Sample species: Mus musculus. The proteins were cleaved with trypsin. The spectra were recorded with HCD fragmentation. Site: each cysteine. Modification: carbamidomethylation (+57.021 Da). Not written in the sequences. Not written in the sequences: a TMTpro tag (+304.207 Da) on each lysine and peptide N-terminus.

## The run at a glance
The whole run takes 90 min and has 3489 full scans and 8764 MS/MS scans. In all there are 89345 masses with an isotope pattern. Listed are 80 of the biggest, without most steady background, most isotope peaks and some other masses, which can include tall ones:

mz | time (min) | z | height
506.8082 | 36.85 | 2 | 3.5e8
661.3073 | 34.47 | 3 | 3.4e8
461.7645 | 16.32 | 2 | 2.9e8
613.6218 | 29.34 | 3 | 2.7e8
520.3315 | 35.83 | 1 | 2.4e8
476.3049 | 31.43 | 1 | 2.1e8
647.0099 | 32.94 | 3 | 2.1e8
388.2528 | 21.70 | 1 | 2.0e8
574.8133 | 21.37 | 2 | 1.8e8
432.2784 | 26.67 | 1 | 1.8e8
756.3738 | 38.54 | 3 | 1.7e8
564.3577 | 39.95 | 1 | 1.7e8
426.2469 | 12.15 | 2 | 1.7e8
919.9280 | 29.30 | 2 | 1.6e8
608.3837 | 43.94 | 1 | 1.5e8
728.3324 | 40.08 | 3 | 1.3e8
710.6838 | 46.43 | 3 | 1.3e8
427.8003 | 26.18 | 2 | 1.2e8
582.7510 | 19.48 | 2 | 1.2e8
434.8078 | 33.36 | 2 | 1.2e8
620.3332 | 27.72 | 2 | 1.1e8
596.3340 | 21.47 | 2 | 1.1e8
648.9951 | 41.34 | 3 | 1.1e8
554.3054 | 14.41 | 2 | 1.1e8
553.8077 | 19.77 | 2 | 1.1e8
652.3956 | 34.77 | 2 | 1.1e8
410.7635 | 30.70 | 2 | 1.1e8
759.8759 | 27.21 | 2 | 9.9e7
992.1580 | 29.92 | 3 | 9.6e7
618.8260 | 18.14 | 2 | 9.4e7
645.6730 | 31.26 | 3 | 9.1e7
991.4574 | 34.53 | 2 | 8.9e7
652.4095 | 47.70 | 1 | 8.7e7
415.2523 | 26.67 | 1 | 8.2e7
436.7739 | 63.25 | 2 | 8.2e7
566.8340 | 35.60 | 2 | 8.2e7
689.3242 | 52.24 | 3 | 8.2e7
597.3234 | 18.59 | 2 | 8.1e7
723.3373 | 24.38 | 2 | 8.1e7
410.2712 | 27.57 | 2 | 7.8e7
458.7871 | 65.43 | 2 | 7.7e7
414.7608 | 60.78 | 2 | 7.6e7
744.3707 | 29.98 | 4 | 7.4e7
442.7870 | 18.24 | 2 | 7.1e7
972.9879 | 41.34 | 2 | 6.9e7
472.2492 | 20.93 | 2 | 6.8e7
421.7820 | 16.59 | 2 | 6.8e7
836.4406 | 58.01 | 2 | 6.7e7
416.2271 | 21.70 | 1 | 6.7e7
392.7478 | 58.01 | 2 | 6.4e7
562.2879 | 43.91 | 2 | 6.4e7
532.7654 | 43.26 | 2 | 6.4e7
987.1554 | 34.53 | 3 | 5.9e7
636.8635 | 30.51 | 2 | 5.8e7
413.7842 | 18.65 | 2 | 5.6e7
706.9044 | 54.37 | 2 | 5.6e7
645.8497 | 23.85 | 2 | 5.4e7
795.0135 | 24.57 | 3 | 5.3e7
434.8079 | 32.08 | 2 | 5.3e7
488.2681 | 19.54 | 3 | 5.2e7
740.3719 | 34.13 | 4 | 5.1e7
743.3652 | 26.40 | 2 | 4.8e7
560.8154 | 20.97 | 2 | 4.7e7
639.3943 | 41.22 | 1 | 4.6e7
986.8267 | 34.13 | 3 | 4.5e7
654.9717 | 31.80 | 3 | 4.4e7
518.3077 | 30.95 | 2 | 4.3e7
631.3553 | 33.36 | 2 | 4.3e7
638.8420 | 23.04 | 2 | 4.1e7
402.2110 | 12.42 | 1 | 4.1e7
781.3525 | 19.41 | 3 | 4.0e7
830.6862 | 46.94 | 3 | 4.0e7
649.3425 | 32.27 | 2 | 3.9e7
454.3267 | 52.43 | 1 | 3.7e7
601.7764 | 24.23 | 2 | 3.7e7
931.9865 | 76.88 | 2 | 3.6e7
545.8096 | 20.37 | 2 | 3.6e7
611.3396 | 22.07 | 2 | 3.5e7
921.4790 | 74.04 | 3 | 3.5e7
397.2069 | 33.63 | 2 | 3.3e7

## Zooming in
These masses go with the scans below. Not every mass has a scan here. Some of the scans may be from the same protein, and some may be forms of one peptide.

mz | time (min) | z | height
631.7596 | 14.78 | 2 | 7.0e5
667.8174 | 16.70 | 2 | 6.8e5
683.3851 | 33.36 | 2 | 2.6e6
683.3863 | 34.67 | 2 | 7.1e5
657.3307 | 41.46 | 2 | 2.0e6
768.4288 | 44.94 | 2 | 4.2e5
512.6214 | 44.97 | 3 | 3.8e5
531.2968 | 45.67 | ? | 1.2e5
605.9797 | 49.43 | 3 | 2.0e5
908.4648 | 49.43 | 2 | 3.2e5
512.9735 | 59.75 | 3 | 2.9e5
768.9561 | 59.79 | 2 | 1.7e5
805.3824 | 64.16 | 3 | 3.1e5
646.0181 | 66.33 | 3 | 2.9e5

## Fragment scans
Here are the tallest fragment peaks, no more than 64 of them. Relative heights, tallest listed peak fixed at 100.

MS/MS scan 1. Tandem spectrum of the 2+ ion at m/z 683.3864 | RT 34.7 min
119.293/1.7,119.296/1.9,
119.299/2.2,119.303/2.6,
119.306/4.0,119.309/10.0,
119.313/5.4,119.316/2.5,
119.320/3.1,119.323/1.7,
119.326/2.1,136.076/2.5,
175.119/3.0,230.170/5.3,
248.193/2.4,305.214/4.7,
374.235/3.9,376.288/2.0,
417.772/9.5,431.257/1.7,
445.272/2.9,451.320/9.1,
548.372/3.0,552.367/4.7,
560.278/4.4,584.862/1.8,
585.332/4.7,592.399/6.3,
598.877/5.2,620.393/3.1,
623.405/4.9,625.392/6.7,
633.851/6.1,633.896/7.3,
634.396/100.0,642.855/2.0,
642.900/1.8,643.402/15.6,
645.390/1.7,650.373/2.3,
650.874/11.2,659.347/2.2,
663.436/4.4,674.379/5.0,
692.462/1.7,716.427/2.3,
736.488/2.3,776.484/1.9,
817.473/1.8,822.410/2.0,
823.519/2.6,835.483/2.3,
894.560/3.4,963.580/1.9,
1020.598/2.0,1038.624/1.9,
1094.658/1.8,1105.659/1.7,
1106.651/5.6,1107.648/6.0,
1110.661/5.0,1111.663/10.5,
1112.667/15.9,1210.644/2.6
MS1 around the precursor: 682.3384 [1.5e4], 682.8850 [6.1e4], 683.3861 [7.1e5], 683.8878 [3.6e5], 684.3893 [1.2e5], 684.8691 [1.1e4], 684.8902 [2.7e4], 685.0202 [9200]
What each peak is:
- y1 +K, 451.320
- y2 +T, 552.367
- y3 +A, 623.405
- y4 +L, 736.488
- y5 +S, 823.519
- y6 +A, 894.560
- b2-H3PO4, 445.272
- b4-H3PO4, 645.390
- b5-H3PO4, 716.427
- b6-H3PO4, 817.473
- p-H3PO4 2+, 634.396
- p-H2O 2+, 674.379
- whole tag, 305.214
Top candidate: S[+79.9663]ASLATK
Probability: 0.98

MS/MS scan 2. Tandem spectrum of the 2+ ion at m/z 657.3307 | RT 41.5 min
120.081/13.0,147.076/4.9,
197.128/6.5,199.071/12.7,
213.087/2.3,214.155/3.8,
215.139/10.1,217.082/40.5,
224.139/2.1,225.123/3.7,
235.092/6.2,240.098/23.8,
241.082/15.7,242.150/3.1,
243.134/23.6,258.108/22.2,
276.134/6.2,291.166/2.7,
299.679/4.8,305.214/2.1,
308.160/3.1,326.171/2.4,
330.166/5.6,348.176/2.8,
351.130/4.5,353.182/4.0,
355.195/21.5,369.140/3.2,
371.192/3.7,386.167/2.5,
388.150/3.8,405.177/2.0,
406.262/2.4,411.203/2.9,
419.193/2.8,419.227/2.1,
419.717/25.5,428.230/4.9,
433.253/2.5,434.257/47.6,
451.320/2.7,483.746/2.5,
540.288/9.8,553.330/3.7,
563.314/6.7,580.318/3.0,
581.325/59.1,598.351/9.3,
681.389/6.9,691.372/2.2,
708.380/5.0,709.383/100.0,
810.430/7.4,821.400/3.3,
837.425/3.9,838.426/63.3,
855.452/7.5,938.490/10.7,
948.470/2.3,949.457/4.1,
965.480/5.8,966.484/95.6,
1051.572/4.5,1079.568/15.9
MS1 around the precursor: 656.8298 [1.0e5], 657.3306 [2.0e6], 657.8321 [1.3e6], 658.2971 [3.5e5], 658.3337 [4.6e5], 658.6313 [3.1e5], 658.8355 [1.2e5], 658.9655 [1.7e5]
What each peak is:
- y2 +ES, 235.092
- y3 +L, 348.176
- b1 +E, 434.257
- b2 +F, 581.325
- b3 +Q, 709.383
- b4 +E, 838.426
- b5 +Q, 966.484
- b6 +L, 1079.568
- y2-H2O, 217.082
- y3-H2O, 330.166
- b2-H2O, 563.314
- b3-H2O, 691.372
- b4-NH3, 821.400
- b5-H2O, 948.470
- b5-NH3, 949.457
- a1, 406.262
- a2, 553.330
- a3, 681.389
- a4, 810.430
- a5, 938.490
- a6, 1051.572
- internal-QL-CO, 214.155
- internal-LE-CO, 215.139
- internal-LE-H2O, 225.123
- internal-QE-H2O, 240.098
- internal-QL, 242.150
- internal-LE, 243.134
- internal-QE, 258.108
- internal-FQ, 276.134
- internal-EQL-H2O, 353.182
- internal-EQL, 371.192
- internal-QEQ, 386.167
- internal-FQE, 405.177
- immonium F, 120.081
- whole tag, 305.214
Top candidate: EFQEQLES
Probability: 0.99

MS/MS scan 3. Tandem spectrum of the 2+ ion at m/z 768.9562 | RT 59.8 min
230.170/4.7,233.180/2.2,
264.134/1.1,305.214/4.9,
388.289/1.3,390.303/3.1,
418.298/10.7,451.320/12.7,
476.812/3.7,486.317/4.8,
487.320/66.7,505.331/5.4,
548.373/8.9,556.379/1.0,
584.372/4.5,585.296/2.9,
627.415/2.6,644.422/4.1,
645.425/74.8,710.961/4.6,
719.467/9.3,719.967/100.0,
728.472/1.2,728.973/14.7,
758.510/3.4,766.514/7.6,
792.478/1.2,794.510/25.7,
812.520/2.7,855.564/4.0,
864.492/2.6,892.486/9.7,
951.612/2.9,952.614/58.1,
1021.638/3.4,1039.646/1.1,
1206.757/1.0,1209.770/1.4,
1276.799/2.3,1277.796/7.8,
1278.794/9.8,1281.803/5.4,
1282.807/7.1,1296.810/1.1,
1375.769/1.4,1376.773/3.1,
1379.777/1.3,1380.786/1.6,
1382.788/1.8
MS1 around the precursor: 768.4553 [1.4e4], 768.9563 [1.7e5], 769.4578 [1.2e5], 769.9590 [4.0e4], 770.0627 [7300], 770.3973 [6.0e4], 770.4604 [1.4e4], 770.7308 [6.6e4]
What each peak is:
- y1 +K, 451.320
- y2 +P, 548.373
- y3 +P, 645.425
- y4 +L, 758.510
- y5 +P, 855.564
- y6 +P, 952.614
- y6 2+, 476.812
- b1 +L, 418.298
- b2 +S[+79.9663], 585.296
- b5 +PPL, 892.486
- y3-H2O, 627.415
- y7-H3PO4, 1021.638
- b2-H3PO4, 487.320
- b3-H3PO4, 584.372
- b5-H3PO4, 794.510
- a1, 390.303
- a5, 864.492
- p-H3PO4 2+, 719.967
- whole tag, 305.214
Top candidate: LS[+79.9663]PPLPPK
Probability: 0.99

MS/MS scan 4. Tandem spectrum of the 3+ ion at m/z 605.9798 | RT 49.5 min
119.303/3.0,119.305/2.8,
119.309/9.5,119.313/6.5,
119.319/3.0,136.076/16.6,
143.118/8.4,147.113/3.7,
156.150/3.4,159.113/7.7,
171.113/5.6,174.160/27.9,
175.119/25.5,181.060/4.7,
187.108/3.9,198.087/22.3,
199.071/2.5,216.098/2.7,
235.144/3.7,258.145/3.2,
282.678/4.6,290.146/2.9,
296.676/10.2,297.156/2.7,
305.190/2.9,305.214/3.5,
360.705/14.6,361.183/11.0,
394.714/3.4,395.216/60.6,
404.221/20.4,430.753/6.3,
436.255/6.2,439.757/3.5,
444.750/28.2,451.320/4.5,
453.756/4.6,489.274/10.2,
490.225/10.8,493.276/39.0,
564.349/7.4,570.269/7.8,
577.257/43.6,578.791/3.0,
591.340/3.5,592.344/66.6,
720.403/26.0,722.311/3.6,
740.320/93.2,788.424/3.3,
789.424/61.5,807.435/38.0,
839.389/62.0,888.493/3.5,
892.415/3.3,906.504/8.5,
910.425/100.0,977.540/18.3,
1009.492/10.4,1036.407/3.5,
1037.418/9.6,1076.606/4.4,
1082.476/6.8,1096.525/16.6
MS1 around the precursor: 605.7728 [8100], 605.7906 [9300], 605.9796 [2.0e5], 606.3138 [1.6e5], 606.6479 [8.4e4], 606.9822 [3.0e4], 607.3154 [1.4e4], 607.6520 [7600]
What each peak is:
- y1 +R, 175.119
- y2 +D, 290.146
- y3 +A, 361.183
- y4 +E, 490.225
- y5 +S, 577.257
- y6 +Y, 740.320
- y7 +V, 839.389
- y8 +A, 910.425
- y9 +V, 1009.492
- y10 +S, 1096.525
- b1 +M, 436.255
- b2 +G, 493.276
- b3 +V, 592.344
- b4 +Q, 720.403
- b5 +S, 807.435
- b6 +V, 906.504
- b7 +A, 977.540
- b8 +V, 1076.606
- y6-H2O, 722.311
- y8-H2O, 892.415
- b5-H2O, 789.424
- b6-H2O, 888.493
- a3, 564.349
- internal-VA-CO, 143.118
- internal-SV-CO, 159.113
- internal-VA, 171.113
- internal-SV, 187.108
- internal-QS-H2O, 198.087
- internal-QS, 216.098
- internal-SVA, 258.145
- immonium Y, 136.076
- whole tag, 305.214
Top candidate: MGVQSVAVYSEADR
Probability: 0.99

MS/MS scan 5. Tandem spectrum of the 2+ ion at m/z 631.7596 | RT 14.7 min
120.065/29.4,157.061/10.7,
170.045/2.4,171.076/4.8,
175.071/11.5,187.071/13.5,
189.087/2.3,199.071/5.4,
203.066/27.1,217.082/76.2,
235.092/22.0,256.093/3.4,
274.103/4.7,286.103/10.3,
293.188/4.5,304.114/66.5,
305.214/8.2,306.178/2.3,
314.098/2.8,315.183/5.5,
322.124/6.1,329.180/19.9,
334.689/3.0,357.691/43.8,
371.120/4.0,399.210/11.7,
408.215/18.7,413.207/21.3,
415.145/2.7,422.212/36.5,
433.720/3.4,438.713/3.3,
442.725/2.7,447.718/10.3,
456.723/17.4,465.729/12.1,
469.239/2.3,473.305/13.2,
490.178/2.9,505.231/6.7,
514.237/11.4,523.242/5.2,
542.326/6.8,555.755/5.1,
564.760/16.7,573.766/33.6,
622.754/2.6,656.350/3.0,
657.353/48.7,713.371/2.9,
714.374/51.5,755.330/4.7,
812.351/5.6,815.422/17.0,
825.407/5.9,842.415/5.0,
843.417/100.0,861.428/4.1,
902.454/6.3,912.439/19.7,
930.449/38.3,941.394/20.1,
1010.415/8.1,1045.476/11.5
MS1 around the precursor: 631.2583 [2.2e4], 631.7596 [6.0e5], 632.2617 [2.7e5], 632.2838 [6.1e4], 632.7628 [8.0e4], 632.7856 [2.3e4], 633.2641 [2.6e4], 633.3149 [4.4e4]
What each peak is:
- y1 +T, 120.065
- y2 +D, 235.092
- y3 +S, 322.124
- b2 +PA, 473.305
- b4 +S[+79.9663]D, 755.330
- b5 +G, 812.351
- b6 +E, 941.394
- y2-H2O, 217.082
- y3-H2O, 304.114
- y5-H2O, 490.178
- b3-H3PO4, 542.326
- b4-H3PO4, 657.353
- b5-H3PO4, 714.374
- b6-H3PO4, 843.417
- b7-H3PO4, 930.449
- b7-H2O, 1010.415
- b8-H3PO4, 1045.476
- p-H2O 2+, 622.754
- internal-SD-CO, 175.071
- internal-GE, 187.071
- internal-SD, 203.066
- internal-GES-H2O, 256.093
- internal-GES, 274.103
- whole tag, 305.214
Top candidate: PAS[+79.9663]DGESDT
Probability: 0.99

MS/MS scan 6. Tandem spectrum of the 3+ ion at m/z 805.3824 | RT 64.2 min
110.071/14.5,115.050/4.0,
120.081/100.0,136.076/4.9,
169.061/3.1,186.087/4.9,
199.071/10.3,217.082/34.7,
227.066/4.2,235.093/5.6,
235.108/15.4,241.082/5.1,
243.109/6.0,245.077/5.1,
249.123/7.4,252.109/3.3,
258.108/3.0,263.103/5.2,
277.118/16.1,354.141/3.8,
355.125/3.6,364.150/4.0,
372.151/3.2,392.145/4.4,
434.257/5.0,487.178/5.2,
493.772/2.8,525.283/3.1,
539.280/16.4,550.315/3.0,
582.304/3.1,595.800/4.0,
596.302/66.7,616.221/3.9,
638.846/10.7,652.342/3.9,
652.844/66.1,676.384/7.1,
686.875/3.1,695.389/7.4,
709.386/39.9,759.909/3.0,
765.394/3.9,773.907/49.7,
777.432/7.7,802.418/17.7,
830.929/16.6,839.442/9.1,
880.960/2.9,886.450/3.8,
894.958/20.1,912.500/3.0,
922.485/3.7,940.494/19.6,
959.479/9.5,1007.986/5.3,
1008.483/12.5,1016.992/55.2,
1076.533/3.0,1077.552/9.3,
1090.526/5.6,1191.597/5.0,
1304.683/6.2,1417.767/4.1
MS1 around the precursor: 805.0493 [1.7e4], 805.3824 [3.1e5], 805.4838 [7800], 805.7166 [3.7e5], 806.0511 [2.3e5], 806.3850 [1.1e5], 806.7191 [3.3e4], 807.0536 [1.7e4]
What each peak is:
- y2 +ES, 235.093
- b1 +E, 434.257
- b3 +IE, 676.384
- b4 +T, 777.432
- b5 +Y, 940.494
- b6 +H, 1077.552
- b6 2+, 539.280
- b7 +N, 1191.597
- b7 2+, 596.302
- b8 +L, 1304.683
- b8 2+, 652.844
- b9 +L, 1417.767
- b9 2+, 709.386
- b10 2+ +E, 773.907
- b11 2+ +G, 802.418
- b12 2+ +G, 830.929
- b13 2+ +Q, 894.958
- b14 2+ +E, 959.479
- b15 2+ +D, 1016.992
- b16 2+ +F, 1090.526
- y2-H2O, 217.082
- y3-H2O, 364.150
- b5-H2O, 922.485
- b10-NH3 2+, 765.394
- b13-NH3 2+, 886.450
- b15-H2O 2+, 1007.986
- b15-NH3 2+, 1008.483
- a5, 912.500
- internal-GG, 115.050
- internal-GQ, 186.087
- internal-ED-H2O, 227.066
- internal-DF-CO, 235.108
- internal-GGQ, 243.109
- internal-ED, 245.077
- internal-FE-CO, 249.123
- internal-HN, 252.109
- internal-QE, 258.108
- internal-DF, 263.103
- internal-FE, 277.118
- internal-EGGQ, 372.151
- internal-EDF, 392.145
- immonium H, 110.071
- immonium F, 120.081
- immonium Y, 136.076
Top candidate: EIETYHNLLEGGQEDFES
Probability: 0.99

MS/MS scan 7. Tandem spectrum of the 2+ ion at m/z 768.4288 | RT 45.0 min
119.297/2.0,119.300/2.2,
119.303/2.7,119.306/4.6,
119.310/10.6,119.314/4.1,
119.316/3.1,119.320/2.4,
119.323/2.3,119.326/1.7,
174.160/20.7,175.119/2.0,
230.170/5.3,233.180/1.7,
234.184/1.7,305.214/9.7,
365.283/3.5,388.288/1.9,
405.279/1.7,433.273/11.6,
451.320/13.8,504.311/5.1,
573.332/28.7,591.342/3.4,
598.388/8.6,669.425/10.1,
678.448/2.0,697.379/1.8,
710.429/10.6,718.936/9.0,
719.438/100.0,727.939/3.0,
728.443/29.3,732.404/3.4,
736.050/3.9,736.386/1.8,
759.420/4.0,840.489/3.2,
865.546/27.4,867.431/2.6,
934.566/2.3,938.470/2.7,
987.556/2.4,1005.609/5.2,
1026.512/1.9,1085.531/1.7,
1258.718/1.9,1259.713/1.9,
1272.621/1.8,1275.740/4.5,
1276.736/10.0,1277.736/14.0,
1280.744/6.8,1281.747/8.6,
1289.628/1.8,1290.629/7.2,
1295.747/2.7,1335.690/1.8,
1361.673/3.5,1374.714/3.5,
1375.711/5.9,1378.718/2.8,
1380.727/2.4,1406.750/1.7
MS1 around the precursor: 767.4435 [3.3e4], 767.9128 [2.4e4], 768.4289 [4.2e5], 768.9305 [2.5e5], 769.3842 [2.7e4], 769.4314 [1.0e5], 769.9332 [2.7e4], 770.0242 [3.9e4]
What each peak is:
- y1 +K, 451.320
- y2 +F, 598.388
- y3 +A, 669.425
- y5 +PV, 865.546
- b1 +Q, 433.273
- b2 +A, 504.311
- b5 +S[+79.9663]PV, 867.431
- b6 +A, 938.470
- b7 +F, 1085.531
- y6-H3PO4, 934.566
- y7-H3PO4, 1005.609
- b3-H3PO4, 573.332
- b6-H3PO4, 840.489
- b7-H3PO4, 987.556
- a1, 405.279
- p-H3PO4 2+, 719.438
- p-H2O 2+, 759.420
- whole tag, 305.214
Top candidate: QAS[+79.9663]PVAFK
Probability: 0.99

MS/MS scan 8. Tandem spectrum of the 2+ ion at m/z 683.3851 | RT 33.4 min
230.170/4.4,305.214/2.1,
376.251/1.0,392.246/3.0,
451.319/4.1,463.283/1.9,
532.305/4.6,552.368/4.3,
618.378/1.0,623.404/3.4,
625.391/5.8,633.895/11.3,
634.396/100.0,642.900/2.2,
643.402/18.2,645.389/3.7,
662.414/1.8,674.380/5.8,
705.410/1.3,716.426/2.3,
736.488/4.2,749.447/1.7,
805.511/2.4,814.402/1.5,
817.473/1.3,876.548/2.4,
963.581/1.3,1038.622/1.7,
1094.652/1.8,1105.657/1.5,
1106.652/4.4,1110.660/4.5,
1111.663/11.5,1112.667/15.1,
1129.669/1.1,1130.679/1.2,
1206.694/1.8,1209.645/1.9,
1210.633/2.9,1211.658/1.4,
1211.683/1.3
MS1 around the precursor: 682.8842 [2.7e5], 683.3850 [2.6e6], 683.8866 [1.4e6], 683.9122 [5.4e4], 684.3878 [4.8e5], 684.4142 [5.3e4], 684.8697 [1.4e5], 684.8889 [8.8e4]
Same precursor as scan 1. A modification may sit on another residue here, which would move the fragments between the two sites. Shared peaks include scan 1's y1, y2, y3 and y4.
What each peak is:
- y1 +K, 451.319
- y2 +T, 552.368
- y3 +A, 623.404
- y4 +L, 736.488
- b1 +S, 392.246
- b2 +A, 463.283
- b5 +S[+79.9663]LA, 814.402
- y5-H3PO4, 805.511
- y6-H3PO4, 876.548
- b3-H3PO4, 532.305
- b4-H3PO4, 645.389
- b5-H3PO4, 716.426
- b6-H3PO4, 817.473
- p-H3PO4 2+, 634.396
- p-H2O 2+, 674.380
- whole tag, 305.214
Top candidate: SAS[+79.9663]LATK
Probability: 0.99

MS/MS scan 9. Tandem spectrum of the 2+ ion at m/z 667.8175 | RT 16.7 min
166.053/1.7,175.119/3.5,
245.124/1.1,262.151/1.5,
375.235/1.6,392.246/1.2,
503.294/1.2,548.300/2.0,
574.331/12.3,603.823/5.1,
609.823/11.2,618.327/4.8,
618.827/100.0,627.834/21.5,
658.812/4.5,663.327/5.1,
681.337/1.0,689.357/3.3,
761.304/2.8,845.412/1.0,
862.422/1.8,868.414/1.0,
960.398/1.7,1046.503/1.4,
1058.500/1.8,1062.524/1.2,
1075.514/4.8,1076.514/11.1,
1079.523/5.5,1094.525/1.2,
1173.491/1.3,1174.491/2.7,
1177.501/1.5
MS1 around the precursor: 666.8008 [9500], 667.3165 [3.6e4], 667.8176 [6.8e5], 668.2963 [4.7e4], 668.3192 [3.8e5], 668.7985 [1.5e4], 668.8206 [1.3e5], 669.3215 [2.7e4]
What each peak is:
- y1 +R, 175.119
- y2 +S, 262.151
- y3 +L, 375.235
- y4 +Q, 503.294
- y5 +A, 574.331
- y6 +D, 689.357
- b1 +S, 392.246
- b4 +S[+79.9663]SD, 761.304
- b6 +AQ, 960.398
- y2-NH3, 245.124
- y8-H3PO4, 845.412
- b3-H3PO4, 548.300
- b4-H3PO4, 663.327
- b6-H3PO4, 862.422
- p-H3PO4 2+, 618.827
- p-H2O 2+, 658.812
Top candidate: SS[+79.9663]SDAQLSR
Probability: 0.50
Next best: SSS[+79.9663]DAQLSR (confidence 0.45)

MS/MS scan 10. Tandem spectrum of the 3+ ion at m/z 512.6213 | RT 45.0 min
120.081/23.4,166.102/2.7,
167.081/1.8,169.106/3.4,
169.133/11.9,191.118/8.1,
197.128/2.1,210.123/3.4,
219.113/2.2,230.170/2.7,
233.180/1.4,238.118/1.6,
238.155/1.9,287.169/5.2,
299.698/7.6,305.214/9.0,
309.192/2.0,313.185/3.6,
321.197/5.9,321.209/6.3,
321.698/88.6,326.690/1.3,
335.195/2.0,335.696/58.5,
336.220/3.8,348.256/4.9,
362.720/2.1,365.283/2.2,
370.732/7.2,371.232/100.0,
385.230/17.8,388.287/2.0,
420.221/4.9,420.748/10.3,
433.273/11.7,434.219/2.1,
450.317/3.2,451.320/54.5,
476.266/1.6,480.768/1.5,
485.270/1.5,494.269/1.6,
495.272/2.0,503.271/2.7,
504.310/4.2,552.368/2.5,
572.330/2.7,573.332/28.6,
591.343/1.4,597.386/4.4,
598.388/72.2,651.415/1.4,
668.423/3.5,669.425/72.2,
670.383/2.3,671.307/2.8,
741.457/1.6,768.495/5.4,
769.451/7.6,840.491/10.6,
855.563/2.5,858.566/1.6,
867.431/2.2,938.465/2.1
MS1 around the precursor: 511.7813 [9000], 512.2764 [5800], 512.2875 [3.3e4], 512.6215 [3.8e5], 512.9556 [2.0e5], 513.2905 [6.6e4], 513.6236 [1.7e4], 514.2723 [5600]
Same neutral mass as scan 7, in a different charge state and at about the same time. Shared peaks include that scan's b1, b2, b5, b6, y1, y2 and y3.
What each peak is:
- y1 +K, 451.320
- y2 +F, 598.388
- y2 2+, 299.698
- y3 +A, 669.425
- y4 +V, 768.495
- b1 +Q, 433.273
- b2 +A, 504.310
- b3 +S[+79.9663], 671.307
- b5 +PV, 867.431
- b6 +A, 938.465
- y3-H2O, 651.415
- b3-H3PO4, 573.332
- b4-H3PO4, 670.383
- b5-H3PO4, 769.451
- b6-H3PO4, 840.491
- internal-PV-CO, 169.133
- internal-AF-CO, 191.118
- internal-PV, 197.128
- internal-AF, 219.113
- immonium F, 120.081
- whole tag, 305.214
Top candidate: QAS[+79.9663]PVAFK
Probability: 0.98

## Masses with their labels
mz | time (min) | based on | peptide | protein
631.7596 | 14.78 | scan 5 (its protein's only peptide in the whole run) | PAS[+79.9663]DGESDT | Pip5k1c (rests on one peptide)
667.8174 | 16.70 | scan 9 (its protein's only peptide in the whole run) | SS[+79.9663]SDAQLSR (site uncertain) | Tbc1d22b (rests on one peptide)
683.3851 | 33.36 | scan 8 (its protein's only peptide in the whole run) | SAS[+79.9663]LATK | GOLGA7B (rests on one peptide)
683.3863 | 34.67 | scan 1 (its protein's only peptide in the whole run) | S[+79.9663]ASLATK | GOLGA7B (rests on one peptide)
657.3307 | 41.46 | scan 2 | EFQEQLES | Mccc1
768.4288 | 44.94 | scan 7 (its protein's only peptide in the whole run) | QAS[+79.9663]PVAFK | Npy1r (rests on one peptide)
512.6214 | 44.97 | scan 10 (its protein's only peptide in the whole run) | QAS[+79.9663]PVAFK | Npy1r (rests on one peptide)
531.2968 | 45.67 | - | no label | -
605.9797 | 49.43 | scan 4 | MGVQSVAVYSEADR | Mccc1
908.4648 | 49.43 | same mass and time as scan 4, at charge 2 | MGVQSVAVYSEADR | Mccc1
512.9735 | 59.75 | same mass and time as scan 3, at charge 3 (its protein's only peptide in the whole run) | LS[+79.9663]PPLPPK | Phactr1 (rests on one peptide)
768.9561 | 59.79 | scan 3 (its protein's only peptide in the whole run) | LS[+79.9663]PPLPPK | Phactr1 (rests on one peptide)
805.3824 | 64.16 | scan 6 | EIETYHNLLEGGQEDFES | KRT9 of Homo sapiens (or a close relative), a contaminant
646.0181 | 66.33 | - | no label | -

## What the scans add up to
- Scans 2 and 4: 2 peptides of Methylcrotonoyl-CoA carboxylase subunit alpha, mitochondrial (Mccc1, Q99MR8). These scans cover residues 67-80 and 219-226 of its 717 residues.